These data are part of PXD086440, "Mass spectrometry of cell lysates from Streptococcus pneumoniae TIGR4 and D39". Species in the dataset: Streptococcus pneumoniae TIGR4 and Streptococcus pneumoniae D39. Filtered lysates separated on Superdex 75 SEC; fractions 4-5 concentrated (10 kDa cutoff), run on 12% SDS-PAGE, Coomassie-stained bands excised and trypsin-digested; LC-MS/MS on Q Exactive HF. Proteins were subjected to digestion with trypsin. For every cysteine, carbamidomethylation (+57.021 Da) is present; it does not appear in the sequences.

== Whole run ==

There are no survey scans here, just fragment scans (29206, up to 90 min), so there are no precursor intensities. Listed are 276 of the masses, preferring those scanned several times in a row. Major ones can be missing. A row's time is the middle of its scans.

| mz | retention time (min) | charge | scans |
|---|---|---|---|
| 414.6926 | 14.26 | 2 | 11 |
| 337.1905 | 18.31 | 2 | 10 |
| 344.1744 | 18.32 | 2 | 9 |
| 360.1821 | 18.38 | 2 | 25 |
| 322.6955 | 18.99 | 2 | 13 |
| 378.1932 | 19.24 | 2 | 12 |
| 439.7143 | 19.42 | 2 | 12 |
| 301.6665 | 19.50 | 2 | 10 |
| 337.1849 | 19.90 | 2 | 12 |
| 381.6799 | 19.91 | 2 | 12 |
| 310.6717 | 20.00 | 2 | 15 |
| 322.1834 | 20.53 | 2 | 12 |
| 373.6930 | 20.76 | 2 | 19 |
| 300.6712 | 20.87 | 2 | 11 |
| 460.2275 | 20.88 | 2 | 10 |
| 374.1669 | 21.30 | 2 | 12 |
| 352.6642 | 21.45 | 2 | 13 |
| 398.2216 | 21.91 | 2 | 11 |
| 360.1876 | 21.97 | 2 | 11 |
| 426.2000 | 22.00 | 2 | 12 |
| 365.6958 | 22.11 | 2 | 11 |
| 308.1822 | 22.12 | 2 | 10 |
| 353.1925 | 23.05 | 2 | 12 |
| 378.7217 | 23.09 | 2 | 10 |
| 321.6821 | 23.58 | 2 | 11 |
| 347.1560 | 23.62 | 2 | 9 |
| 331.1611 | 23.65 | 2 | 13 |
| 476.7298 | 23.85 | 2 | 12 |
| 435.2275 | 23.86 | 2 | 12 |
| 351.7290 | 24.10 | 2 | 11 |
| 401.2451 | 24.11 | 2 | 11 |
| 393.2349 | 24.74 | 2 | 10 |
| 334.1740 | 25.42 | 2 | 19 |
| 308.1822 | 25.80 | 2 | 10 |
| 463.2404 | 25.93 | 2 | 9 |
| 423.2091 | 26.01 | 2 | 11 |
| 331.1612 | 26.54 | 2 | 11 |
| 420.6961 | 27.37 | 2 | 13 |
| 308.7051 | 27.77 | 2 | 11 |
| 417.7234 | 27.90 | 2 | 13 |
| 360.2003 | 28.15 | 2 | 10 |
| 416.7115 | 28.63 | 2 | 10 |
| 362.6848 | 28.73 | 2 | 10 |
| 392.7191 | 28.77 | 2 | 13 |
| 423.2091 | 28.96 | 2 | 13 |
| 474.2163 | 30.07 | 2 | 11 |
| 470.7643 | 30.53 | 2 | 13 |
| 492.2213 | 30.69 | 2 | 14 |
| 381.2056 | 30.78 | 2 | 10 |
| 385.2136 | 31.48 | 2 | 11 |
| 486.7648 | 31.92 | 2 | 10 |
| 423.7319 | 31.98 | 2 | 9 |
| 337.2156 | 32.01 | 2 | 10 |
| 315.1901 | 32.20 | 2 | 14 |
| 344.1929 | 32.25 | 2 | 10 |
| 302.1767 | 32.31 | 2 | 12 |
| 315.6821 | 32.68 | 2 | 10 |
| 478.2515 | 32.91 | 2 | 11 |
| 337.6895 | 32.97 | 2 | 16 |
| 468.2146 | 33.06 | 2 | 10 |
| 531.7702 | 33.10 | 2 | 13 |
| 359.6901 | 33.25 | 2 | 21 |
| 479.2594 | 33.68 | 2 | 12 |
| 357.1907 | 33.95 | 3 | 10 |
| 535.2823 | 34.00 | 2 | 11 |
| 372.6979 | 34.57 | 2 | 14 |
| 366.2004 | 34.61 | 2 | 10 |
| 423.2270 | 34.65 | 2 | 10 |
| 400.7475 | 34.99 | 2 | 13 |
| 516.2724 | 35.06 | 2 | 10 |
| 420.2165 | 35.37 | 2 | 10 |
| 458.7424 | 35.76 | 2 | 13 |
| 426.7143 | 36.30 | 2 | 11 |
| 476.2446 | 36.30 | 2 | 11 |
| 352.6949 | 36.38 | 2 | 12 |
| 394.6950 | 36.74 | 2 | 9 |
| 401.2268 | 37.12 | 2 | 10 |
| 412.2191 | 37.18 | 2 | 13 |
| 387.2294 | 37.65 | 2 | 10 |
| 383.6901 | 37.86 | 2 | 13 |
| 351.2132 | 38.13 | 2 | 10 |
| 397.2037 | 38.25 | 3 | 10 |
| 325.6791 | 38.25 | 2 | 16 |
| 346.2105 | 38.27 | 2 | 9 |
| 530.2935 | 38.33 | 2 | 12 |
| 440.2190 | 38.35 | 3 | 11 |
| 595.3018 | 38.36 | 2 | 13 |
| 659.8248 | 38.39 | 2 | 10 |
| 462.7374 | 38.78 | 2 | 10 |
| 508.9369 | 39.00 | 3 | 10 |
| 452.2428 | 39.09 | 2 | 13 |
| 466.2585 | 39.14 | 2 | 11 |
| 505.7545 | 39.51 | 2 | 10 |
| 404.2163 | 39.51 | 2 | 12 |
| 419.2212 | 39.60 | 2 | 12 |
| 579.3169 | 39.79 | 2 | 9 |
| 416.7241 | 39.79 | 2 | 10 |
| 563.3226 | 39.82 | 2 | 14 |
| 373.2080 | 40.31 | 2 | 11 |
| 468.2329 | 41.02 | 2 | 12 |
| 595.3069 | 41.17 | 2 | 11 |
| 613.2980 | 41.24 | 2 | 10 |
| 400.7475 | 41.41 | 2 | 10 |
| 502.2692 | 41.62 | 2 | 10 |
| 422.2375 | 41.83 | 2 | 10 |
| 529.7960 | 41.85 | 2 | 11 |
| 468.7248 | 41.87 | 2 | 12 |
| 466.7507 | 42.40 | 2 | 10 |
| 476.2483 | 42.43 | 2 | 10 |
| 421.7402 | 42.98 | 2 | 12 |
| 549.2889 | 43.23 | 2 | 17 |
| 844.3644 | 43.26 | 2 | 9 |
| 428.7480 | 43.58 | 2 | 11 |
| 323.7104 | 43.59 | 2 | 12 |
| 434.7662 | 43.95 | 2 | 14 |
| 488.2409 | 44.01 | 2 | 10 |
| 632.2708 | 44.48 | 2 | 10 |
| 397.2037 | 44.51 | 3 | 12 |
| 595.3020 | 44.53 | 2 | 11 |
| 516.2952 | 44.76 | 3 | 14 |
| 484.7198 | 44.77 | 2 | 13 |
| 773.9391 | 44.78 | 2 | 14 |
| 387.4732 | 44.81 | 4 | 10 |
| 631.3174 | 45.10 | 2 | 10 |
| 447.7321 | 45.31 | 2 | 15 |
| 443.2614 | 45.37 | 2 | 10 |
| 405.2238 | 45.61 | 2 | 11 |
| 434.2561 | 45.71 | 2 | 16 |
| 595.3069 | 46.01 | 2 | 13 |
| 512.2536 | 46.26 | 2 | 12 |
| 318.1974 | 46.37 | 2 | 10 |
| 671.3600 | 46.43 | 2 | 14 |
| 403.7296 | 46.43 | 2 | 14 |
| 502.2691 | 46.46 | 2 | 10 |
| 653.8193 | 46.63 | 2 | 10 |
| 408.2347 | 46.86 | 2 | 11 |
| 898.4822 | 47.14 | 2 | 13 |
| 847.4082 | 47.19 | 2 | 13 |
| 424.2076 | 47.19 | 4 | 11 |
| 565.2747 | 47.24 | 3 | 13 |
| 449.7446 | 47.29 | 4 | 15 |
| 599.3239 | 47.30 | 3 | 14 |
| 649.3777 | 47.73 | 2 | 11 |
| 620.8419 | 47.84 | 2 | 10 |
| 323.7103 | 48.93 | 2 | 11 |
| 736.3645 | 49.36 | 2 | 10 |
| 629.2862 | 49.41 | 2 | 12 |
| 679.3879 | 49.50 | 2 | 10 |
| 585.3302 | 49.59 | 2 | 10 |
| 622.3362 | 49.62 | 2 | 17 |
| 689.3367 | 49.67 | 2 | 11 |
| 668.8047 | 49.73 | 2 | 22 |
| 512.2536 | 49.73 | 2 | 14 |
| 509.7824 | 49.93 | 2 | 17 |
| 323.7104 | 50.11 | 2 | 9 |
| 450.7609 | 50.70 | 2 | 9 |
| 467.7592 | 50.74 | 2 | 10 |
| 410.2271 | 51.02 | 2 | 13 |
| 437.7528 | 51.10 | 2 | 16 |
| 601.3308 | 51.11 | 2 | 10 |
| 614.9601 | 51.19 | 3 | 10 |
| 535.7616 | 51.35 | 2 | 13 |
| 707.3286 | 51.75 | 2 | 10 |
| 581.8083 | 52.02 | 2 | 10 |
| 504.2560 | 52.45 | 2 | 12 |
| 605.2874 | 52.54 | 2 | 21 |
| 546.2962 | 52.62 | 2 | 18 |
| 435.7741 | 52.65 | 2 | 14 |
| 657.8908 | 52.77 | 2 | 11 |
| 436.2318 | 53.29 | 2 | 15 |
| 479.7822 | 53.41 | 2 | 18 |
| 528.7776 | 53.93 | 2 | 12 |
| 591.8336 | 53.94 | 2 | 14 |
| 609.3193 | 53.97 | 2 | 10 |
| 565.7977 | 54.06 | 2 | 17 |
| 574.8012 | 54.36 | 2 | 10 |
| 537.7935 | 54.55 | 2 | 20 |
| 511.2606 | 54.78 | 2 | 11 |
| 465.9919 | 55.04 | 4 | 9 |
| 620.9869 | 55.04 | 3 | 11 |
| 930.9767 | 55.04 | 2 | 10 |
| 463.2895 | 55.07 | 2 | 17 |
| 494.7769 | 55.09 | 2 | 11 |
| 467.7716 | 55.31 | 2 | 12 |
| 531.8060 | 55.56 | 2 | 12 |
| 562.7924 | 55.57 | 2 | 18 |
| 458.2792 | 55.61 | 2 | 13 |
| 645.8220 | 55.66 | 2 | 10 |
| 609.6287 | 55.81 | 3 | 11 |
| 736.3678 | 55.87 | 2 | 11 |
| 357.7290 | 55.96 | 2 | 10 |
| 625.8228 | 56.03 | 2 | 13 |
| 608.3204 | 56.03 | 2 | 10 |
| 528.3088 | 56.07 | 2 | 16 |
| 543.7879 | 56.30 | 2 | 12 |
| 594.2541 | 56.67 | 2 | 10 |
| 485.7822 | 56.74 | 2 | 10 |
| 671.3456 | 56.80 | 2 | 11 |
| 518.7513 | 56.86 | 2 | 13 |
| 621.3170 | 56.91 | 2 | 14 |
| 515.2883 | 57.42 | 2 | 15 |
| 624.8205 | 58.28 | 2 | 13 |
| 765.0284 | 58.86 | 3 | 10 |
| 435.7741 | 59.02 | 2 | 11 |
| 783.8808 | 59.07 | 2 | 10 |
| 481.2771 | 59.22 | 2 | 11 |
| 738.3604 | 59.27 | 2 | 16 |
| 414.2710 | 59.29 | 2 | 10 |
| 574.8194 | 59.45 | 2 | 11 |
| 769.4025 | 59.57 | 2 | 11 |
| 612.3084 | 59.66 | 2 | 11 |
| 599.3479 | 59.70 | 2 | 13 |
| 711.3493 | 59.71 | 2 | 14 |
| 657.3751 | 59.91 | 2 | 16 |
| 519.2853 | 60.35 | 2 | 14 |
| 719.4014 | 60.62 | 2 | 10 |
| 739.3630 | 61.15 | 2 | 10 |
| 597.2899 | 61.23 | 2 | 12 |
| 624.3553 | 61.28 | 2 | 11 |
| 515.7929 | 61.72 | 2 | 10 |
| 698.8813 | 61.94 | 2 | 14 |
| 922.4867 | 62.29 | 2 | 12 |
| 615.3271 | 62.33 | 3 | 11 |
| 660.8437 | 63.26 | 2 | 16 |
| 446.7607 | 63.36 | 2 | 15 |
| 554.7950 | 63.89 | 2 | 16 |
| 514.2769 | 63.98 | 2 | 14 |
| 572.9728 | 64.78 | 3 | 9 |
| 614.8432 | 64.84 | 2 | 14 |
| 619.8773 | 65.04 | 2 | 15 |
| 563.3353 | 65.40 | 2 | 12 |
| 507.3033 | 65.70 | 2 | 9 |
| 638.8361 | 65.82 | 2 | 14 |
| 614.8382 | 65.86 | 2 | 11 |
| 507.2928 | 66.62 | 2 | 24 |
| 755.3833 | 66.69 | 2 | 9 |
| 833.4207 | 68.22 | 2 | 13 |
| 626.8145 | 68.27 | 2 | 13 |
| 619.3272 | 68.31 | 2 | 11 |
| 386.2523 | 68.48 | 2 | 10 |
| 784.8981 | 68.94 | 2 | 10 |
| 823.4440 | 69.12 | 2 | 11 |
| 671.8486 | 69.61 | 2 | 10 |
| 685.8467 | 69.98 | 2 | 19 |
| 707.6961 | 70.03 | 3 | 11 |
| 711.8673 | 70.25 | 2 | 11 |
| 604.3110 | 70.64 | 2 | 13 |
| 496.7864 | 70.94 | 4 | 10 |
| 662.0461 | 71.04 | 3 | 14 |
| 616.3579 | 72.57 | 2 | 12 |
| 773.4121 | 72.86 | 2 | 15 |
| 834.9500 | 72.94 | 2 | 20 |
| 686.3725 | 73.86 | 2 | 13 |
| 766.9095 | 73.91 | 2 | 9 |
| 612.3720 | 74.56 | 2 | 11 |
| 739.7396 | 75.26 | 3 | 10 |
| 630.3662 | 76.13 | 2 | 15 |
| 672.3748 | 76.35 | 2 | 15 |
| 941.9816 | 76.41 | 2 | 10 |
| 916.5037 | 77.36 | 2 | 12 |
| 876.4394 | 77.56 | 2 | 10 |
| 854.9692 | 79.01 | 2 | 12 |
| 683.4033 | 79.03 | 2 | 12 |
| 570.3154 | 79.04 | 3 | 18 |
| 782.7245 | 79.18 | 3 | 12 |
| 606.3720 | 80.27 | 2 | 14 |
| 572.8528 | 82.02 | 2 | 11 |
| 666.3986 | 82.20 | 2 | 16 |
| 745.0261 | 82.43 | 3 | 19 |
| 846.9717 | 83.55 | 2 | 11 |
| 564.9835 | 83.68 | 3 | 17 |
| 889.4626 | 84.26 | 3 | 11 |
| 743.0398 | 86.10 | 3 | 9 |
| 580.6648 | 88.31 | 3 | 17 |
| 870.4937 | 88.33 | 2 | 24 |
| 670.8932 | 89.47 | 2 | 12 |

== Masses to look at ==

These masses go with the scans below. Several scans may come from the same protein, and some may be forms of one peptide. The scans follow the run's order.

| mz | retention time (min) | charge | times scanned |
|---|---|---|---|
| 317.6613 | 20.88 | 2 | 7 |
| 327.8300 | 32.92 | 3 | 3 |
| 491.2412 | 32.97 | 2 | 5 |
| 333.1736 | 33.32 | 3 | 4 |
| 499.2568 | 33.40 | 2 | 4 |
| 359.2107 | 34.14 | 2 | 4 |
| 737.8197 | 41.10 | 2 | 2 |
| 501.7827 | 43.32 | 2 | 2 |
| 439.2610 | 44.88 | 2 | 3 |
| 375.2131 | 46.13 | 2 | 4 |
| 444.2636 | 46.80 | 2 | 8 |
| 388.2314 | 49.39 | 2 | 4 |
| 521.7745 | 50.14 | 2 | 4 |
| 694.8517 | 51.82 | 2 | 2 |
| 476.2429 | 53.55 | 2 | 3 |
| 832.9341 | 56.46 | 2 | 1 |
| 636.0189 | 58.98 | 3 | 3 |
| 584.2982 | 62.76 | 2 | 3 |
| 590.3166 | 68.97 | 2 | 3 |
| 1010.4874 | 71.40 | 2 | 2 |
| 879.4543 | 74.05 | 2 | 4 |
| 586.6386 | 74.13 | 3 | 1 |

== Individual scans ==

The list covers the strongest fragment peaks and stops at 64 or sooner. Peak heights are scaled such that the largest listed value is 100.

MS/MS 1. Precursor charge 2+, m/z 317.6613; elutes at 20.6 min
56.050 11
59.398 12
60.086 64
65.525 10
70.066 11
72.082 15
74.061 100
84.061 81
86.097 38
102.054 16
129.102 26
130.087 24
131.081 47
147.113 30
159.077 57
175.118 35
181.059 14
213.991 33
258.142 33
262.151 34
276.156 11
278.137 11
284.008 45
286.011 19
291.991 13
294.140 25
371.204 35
Ions assigned: nothing assigned
Best hit: no reliable match

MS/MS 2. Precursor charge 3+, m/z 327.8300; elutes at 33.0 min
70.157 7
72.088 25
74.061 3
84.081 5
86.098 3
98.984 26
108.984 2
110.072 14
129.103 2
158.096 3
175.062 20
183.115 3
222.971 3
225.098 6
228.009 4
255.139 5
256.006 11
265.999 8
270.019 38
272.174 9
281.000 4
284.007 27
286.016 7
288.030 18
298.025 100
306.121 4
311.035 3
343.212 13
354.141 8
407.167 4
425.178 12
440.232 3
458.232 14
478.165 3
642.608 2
Ions assigned:
* 110.072 = immonium H
* 458.232 = y4
* 343.212 = y3
* 425.178 = b4
* 272.174 = y2
* 354.141 = b3
* 225.098 = b2
* 407.167 = b4-H2O
* 440.232 = y4-H2O
Best hit: HSEAVDAPR
Confidence: 0.99

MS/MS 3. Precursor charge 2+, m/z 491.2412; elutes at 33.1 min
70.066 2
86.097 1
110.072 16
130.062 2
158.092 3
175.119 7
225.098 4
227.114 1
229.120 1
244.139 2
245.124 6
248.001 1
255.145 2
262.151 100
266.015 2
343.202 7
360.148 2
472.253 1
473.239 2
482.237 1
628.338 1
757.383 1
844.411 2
Ions assigned:
* 110.072 = immonium H
* 175.119 = y1
* 225.098 = b2
* 158.092 = y1-NH3
* 844.411 = y8
* 255.145 = y2-NH3
* 70.066 = immonium P
* 757.383 = y7
* 482.237 = p-H2O++
* 628.338 = y6
Best hit: HSEAVDAPR
Confidence: 0.99

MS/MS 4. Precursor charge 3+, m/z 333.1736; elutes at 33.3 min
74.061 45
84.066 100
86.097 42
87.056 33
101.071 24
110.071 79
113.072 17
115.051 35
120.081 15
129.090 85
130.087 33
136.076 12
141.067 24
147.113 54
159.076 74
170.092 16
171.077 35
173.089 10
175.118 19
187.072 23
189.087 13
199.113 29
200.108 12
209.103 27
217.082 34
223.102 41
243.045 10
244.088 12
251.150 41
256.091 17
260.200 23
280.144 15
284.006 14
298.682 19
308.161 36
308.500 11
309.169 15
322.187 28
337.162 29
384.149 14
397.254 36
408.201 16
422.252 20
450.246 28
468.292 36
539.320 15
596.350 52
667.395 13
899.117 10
Ions assigned:
* 110.071 = immonium H
* 147.113 = y1
* 596.350 = y6
* 74.061 = y1++
* 86.097 = immonium L/I
* 397.254 = y3
* 468.292 = y4
* 115.051 = b2
* 130.087 = y1-NH3
* 87.056 = a2
* 337.162 = internal GAAH
* 322.187 = internal AHL
* 260.200 = y2
* 298.682 = y6++
* 539.320 = y5
* 384.149 = b5-H2O
* 667.395 = y7
Best hit: GGTDAGAAHLK
Confidence: 0.99

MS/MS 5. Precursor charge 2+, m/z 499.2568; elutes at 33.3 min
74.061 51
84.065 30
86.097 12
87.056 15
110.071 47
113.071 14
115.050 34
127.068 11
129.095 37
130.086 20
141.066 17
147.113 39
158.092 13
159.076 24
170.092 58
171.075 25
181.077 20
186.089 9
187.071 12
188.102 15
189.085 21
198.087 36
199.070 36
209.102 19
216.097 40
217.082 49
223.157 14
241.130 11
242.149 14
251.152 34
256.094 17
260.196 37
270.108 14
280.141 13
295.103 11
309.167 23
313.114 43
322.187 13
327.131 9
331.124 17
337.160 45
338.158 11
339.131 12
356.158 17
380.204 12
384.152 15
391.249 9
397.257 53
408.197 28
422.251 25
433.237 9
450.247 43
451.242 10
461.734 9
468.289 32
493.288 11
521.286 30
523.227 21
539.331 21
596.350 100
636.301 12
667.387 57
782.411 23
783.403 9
Same neutral mass as scan 4, in a different charge state and at about the same time. Shared peaks include scan 4's b2, y1, y2, y3, y4, y5, y6 and y7.
Ions assigned:
* 596.350 = y6
* 667.387 = y7
* 397.257 = y3
* 74.061 = immonium T
* 217.082 = internal TD
* 110.071 = immonium H
* 337.160 = internal GAAH
* 313.114 = b4-H2O
* 216.097 = b3
* 147.113 = y1
* 260.196 = y2
* 198.087 = b3-H2O
* 199.070 = internal TD-H2O
* 251.152 = internal HL
* 115.050 = b2
* 468.289 = y4
* 159.076 = internal GT
* 782.411 = y8
* 539.331 = y5
* 130.086 = y1-NH3
* 209.102 = internal AH
* 331.124 = b4
* 141.066 = internal GT-H2O
* 188.102 = a3
* 87.056 = a2
* 384.152 = b5-H2O
* 223.157 = internal HL-CO
* 322.187 = internal AHL
* 280.141 = internal AAH
* 86.097 = immonium L/I
* 187.071 = internal DA
Best hit: GGTDAGAAHLK
Confidence: 0.99

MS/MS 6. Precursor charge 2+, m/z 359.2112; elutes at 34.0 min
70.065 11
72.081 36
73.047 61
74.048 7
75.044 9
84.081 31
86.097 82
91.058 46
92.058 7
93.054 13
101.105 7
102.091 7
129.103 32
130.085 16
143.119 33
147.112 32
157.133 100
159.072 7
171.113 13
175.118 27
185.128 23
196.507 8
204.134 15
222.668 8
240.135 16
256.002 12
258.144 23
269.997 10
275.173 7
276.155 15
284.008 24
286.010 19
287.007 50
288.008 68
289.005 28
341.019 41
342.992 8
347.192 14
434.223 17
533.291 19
Ions assigned:
* 157.133 = a2
* 86.097 = immonium L/I
* 72.081 = immonium V
* 129.103 = y1-H2O
* 147.112 = y1
* 84.081 = immonium K-NH3
* 185.128 = b2
* 258.144 = y2-H2O
* 533.291 = y5
* 434.223 = y4
* 130.085 = y1-NH3
* 276.155 = y2
* 347.192 = y3
Best hit: AIVSAEK
Confidence: 0.99

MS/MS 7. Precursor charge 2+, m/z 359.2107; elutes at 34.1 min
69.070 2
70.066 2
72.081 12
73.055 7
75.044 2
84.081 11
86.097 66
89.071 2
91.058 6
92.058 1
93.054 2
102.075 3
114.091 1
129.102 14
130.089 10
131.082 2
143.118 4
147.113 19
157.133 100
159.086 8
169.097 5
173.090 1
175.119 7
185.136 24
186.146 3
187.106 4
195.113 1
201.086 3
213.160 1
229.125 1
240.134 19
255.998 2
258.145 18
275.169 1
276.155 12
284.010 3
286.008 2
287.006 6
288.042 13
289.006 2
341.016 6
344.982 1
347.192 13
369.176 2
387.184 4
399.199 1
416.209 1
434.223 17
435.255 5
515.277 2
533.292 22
The same precursor as scan 6 and at about the same time. Shared peaks include scan 6's y1, y2, y3, y4 and y5.
Ions assigned:
* 157.133 = a2
* 86.097 = immonium L/I
* 533.292 = y5
* 147.113 = y1
* 258.145 = y2-H2O
* 434.223 = y4
* 129.102 = y1-H2O
* 347.192 = y3
* 72.081 = immonium V
* 276.155 = y2
* 84.081 = immonium K-NH3
* 169.097 = internal VS-H2O
* 187.106 = internal VS
* 387.184 = internal VSAE
* 201.086 = internal AE
* 515.277 = y5-H2O
* 173.090 = internal AE-CO
* 416.209 = y4-H2O
* 213.160 = internal IV
Best hit: AIVSAEK
Confidence: 0.98

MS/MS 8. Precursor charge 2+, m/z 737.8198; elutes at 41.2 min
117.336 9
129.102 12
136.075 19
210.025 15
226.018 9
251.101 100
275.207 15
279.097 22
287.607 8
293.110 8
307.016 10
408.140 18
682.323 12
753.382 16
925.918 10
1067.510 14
Ions assigned:
* 251.101 = a2
* 279.097 = b2
* 136.075 = immonium Y
* 408.140 = b3
* 753.382 = y6
* 275.207 = y2
* 129.102 = y1-H2O
Best hit: DYEANEAEYDKK
Confidence: 0.90

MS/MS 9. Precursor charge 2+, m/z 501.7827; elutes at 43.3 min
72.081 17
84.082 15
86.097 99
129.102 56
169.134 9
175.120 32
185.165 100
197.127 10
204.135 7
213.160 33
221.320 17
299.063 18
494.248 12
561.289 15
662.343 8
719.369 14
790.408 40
Ions assigned:
* 185.165 = a2
* 86.097 = immonium L/I
* 790.408 = y8
* 213.160 = b2
* 175.120 = y1
* 72.081 = immonium V
* 561.289 = y5
* 719.369 = y7
* 662.343 = y6
Best hit: IVAGTGTIDR
Confidence: 0.99

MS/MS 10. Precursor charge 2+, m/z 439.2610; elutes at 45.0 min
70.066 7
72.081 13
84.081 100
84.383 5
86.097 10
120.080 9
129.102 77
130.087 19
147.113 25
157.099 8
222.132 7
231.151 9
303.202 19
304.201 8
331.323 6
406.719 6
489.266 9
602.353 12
Ions assigned:
* 84.081 = immonium K-NH3
* 129.102 = y1-H2O
* 147.113 = y1
* 303.202 = y3
* 130.087 = y1-NH3
* 72.081 = immonium V
* 602.353 = y6
* 86.097 = immonium L/I
* 489.266 = y5
* 120.080 = immonium F
* 222.132 = b4-NH3++
Best hit: KFLADGVK
Confidence: 0.99

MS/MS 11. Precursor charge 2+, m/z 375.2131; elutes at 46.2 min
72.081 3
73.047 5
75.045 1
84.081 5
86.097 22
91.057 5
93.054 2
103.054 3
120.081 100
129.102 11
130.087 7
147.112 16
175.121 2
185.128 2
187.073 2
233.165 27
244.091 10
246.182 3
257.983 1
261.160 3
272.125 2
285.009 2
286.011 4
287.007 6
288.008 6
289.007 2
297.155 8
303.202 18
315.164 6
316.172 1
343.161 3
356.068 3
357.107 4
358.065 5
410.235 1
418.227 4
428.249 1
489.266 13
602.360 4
Relative to scan 10, this peptide measures about 128.10 Da lighter. The peaks in common include scan 10's y1, y3 and y5.
Ions assigned:
* 120.081 = immonium F
* 233.165 = a2
* 86.097 = immonium L/I
* 303.202 = y3
* 147.112 = y1
* 489.266 = y5
* 129.102 = y1-H2O
* 244.091 = internal ADG
* 130.087 = y1-NH3
* 84.081 = immonium K-NH3
* 418.227 = y4
* 72.081 = immonium V
* 261.160 = b2
* 246.182 = y2
* 343.161 = internal ADGV
* 187.073 = internal AD
* 272.125 = internal DGV
* 185.128 = internal LA
Best hit: FLADGVK
Confidence: 0.99

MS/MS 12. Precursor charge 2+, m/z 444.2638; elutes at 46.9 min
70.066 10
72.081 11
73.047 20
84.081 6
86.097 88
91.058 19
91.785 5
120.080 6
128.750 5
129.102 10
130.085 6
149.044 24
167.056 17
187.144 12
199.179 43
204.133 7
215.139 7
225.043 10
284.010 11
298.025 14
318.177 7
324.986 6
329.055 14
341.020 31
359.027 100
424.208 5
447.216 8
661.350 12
Ions assigned:
* 86.097 = immonium L/I
* 199.179 = a2
* 661.350 = y6
* 129.102 = y1-H2O
* 447.216 = y4
* 318.177 = y3
* 204.133 = y2
* 130.085 = y1-NH3
* 84.081 = immonium K-NH3
Best hit: IITLENGK
Confidence: 0.99

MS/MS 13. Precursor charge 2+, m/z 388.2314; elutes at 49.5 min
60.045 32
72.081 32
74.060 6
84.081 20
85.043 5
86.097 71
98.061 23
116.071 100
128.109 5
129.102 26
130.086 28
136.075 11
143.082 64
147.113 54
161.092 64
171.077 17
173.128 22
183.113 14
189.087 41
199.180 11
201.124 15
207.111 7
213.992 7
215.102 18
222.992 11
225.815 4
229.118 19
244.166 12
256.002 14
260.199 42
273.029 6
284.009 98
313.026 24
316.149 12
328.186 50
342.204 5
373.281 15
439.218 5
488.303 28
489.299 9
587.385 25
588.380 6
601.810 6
Ions assigned:
* 86.097 = immonium L/I
* 161.092 = a2
* 147.113 = y1
* 328.186 = internal VDL
* 260.199 = y2
* 189.087 = b2
* 72.081 = immonium V
* 60.045 = a1
* 130.086 = y1-NH3
* 488.303 = y4
* 129.102 = y1-H2O
* 587.385 = y5
* 173.128 = internal TV-CO
* 84.081 = immonium K-NH3
* 229.118 = internal DL
* 215.102 = internal VD
* 171.077 = b2-H2O
* 201.124 = internal TV
* 373.281 = y3
* 183.113 = internal TV-H2O
* 316.149 = internal TVD
* 74.060 = immonium T
* 342.204 = internal DLI
Best hit: STVDLIK
Confidence: 0.90

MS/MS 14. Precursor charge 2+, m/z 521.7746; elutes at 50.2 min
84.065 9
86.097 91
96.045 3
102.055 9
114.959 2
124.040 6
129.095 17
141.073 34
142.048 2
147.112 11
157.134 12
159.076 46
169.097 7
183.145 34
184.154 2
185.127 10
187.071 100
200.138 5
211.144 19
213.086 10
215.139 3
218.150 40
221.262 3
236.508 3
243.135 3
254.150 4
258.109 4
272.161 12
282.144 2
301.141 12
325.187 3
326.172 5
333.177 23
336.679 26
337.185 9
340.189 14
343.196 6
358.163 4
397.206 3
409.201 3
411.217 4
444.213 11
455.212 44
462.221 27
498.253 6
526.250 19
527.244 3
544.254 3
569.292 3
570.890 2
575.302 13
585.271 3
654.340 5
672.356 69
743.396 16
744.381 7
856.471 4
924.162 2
Ions assigned:
* 187.071 = b2
* 86.097 = immonium L/I
* 672.356 = y6
* 159.076 = a2
* 455.212 = internal PIED
* 218.150 = y2
* 462.221 = y4
* 336.679 = y6++
* 333.177 = y3
* 526.250 = internal PIEDA
* 211.144 = internal PI
* 743.396 = y7
* 340.189 = internal PIE
* 575.302 = y5
* 157.134 = internal LA-CO
* 272.161 = a3
* 444.213 = y4-H2O
* 147.112 = y1
* 185.127 = internal LA
* 102.055 = immonium E
* 169.097 = internal AP
* 200.138 = y2-H2O
* 654.340 = y6-H2O
* 856.471 = y8
* 358.163 = internal IED
* 243.135 = internal EL
* 215.139 = internal EL-CO
* 282.144 = b3-H2O
Best hit: GELAPIEDAK
Confidence: 0.99

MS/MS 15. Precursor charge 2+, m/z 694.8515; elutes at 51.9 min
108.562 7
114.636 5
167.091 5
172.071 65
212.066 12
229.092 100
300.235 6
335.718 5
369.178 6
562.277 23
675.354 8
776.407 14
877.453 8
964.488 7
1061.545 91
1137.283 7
Ions assigned:
* 229.092 = b3
* 1061.545 = y10
* 172.071 = b2
* 562.277 = y5
* 776.407 = y7
* 212.066 = b3-NH3
* 675.354 = y6
* 877.453 = y8
* 964.488 = y9
Best hit: NGGVPSTTIGVCAR
Confidence: 0.99

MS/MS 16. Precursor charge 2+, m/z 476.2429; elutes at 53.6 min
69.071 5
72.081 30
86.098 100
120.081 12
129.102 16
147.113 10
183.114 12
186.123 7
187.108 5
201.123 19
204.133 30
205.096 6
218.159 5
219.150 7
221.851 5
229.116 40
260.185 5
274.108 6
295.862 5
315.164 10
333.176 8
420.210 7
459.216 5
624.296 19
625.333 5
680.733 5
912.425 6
Ions assigned:
* 86.098 = immonium L/I
* 229.116 = b2
* 72.081 = immonium V
* 204.133 = y2
* 624.296 = y6
* 201.123 = a2
* 129.102 = y1-H2O
* 120.081 = immonium F
* 315.164 = y3-H2O
* 147.113 = y1
* 333.176 = y3
* 420.210 = y4
* 186.123 = y2-H2O
* 205.096 = internal FG
* 187.108 = y2-NH3
* 459.216 = y5-H2O
Best hit: IDVFGSEGK
Confidence: 0.99

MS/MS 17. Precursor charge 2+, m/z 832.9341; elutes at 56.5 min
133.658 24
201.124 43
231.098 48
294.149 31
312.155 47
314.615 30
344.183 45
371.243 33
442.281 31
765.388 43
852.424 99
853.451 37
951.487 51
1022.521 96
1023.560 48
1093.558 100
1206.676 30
Ions assigned:
* 1093.558 = y11
* 852.424 = y8
* 1022.521 = y10
* 951.487 = y9
* 312.155 = b3-H2O
* 765.388 = y7
* 201.124 = a2
* 371.243 = y3
* 442.281 = y4
Best hit: EVTELAAVSGHEAPVR
Confidence: 0.99

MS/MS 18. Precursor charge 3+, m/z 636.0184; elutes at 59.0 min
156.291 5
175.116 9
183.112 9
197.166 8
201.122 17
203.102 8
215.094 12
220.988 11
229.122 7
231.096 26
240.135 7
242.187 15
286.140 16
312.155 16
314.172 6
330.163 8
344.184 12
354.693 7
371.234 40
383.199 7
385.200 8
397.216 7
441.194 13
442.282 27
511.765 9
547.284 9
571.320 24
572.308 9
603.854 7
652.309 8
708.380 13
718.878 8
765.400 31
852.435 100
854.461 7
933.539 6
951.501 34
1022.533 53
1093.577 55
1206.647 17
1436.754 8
Relative to scan 17, this peptide measures about 241.18 Da heavier. Shared peaks include scan 17's y4, y7, y8, y9, y10 and y11.
Ions assigned:
* 852.435 = y8
* 1093.577 = y11
* 1022.533 = y10
* 371.234 = b3
* 951.501 = y9
* 765.400 = y7
* 442.282 = y4
* 231.096 = internal TE
* 571.320 = y5
* 1206.647 = y12
* 201.122 = internal VT
* 242.187 = b2
* 708.380 = y6
* 344.184 = internal TEL
* 547.284 = y11++
* 183.112 = internal VT-H2O
* 175.116 = y1
* 511.765 = y10++
* 718.878 = y14++
* 1436.754 = y14
* 203.102 = internal TE-CO
* 354.693 = y6++
* 383.199 = y7++
* 314.172 = internal ELA
Best hit: IKEVTELAAVSGHEAPVR
Confidence: 0.99

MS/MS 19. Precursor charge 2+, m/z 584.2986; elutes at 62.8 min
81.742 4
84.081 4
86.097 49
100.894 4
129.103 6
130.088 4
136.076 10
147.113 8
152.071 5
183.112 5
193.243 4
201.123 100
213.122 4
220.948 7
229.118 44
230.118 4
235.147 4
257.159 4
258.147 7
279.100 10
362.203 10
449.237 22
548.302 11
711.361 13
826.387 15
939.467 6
Ions assigned:
* 201.123 = a2
* 86.097 = immonium L/I
* 229.118 = b2
* 449.237 = y4
* 826.387 = y7
* 711.361 = y6
* 548.302 = y5
* 136.076 = immonium Y
* 362.203 = y3
* 147.113 = y1
* 258.147 = y2-NH3
* 939.467 = y8
* 129.103 = y1-H2O
* 84.081 = immonium K-NH3
* 257.159 = y2-H2O
* 130.088 = y1-NH3
Best hit: DLIDYVSSQK
Confidence: 0.99

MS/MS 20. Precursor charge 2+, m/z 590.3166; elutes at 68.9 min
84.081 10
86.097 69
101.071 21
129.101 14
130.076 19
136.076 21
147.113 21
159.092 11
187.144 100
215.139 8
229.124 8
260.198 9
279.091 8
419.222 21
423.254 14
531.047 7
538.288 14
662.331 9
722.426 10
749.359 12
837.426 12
Ions assigned:
* 187.144 = a2
* 86.097 = immonium L/I
* 419.222 = y7++
* 136.076 = immonium Y
* 101.071 = immonium Q
* 147.113 = y1
* 129.101 = y1-H2O
* 538.288 = y4
* 84.081 = immonium K-NH3
* 260.198 = y2
* 215.139 = b2
Best hit: TLQDAIDYLK
Confidence: 0.99

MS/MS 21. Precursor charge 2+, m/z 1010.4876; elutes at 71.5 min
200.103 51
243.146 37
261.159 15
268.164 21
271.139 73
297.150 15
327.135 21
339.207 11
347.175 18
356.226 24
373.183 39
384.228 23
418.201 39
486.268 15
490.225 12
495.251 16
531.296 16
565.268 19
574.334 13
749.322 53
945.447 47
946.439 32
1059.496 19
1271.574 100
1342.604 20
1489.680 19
Ions assigned:
* 1271.574 = y11
* 271.139 = b4
* 749.322 = y6
* 200.103 = b3
* 945.447 = y8
* 243.146 = a4
* 946.439 = y17++
* 384.228 = b5
* 1342.604 = y12
* 1059.496 = y9
* 1489.680 = y13
* 531.296 = b6
* 261.159 = internal IF
Best hit: AGAAIFFAPDNPVSEEEQK
Confidence: 0.99

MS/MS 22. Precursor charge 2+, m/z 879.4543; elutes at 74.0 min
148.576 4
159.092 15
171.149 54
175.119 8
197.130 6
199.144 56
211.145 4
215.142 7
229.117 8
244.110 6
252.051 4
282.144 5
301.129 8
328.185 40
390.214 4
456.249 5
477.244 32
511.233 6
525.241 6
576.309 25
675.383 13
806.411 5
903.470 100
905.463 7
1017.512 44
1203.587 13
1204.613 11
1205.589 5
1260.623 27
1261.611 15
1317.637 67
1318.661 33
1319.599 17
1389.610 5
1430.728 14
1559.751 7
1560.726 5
Ions assigned:
* 903.470 = y8
* 1317.637 = y12
* 199.144 = b2
* 171.149 = a2
* 1017.512 = y9
* 328.185 = b3
* 477.244 = y4
* 1260.623 = y11
* 576.309 = y5
* 159.092 = immonium W
* 1430.728 = y13
* 675.383 = y6
* 1203.587 = y10
* 175.119 = y1
* 229.117 = internal VE
* 301.129 = internal WN
* 1559.751 = y14
* 244.110 = internal GW
* 806.411 = y7
* 390.214 = y3
Best hit: VVEIGGWNPMVVSSQR
Confidence: 0.99

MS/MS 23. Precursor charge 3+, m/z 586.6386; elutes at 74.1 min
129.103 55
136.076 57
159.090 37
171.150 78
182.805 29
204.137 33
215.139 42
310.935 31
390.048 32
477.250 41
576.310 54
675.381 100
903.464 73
Same neutral mass as scan 22, at another charge and at about the same time. Recurring here: scan 22's y4, y5, y6 and y8.
Ions assigned:
* 675.381 = y6
* 171.150 = a2
* 903.464 = y8
* 576.310 = y5
* 477.250 = y4
* 159.090 = immonium W
Best hit: VVEIGGWNPMVVSSQR
Confidence: 0.90

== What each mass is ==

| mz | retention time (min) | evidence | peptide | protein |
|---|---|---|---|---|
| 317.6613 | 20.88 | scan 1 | unknown | - |
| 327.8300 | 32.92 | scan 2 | HSEAVDAPR | pepA |
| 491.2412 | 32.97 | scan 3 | HSEAVDAPR | pepA |
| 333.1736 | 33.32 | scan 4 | GGTDAGAAHLK | pepA |
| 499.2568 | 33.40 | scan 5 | GGTDAGAAHLK | pepA |
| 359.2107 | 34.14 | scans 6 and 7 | AIVSAEK | fba |
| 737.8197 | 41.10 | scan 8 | DYEANEAEYDKK | fba |
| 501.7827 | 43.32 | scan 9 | IVAGTGTIDR | endopeptidase La (A0A0H2ZNY4) |
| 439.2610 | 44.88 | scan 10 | KFLADGVK | fba |
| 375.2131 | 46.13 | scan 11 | FLADGVK | fba |
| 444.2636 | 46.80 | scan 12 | IITLENGK | endopeptidase La (A0A0H2ZNY4) |
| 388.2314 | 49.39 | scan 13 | STVDLIK | pepA |
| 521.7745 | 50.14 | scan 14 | GELAPIEDAK | fba |
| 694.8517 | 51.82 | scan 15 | NGGVPSTTIGVCAR | pepA |
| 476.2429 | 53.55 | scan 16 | IDVFGSEGK | fba |
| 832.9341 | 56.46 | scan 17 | EVTELAAVSGHEAPVR | pepA |
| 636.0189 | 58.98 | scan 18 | IKEVTELAAVSGHEAPVR | pepA |
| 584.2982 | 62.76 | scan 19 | DLIDYVSSQK | endopeptidase La (A0A0H2ZNY4) |
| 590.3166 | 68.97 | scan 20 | TLQDAIDYLK | endopeptidase La (A0A0H2ZNY4) |
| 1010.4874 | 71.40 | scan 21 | AGAAIFFAPDNPVSEEEQK | endopeptidase La (A0A0H2ZNY4) |
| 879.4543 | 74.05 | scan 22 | VVEIGGWNPMVVSSQR | pepA |
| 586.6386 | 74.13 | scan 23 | VVEIGGWNPMVVSSQR | pepA |

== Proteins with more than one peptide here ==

- Scans 2, 3, 4, 5, 13, 15, 17, 18, 22 and 23: 7 peptides of Glutamyl aminopeptidase PepA (pepA, A0A0H2ZP50). These scans cover residues 8-25, 52-60, 85-100, 291-315 and 346-352 of its 354 residues.
- Scans 6, 7, 8, 10, 11, 14 and 16: 6 peptides of Fructose-bisphosphate aldolase (fba, P0A4S1). These scans cover residues 2-8, 151-160, 249-260, 267-274 and 284-292 of its 293 residues.
- Scans 9, 12, 19, 20 and 21: 5 peptides of endopeptidase La (SPD_1765, A0A0H2ZNY4). These scans cover residues 165-174, 196-203, 256-265, 285-303 and 333-342 of its 345 residues.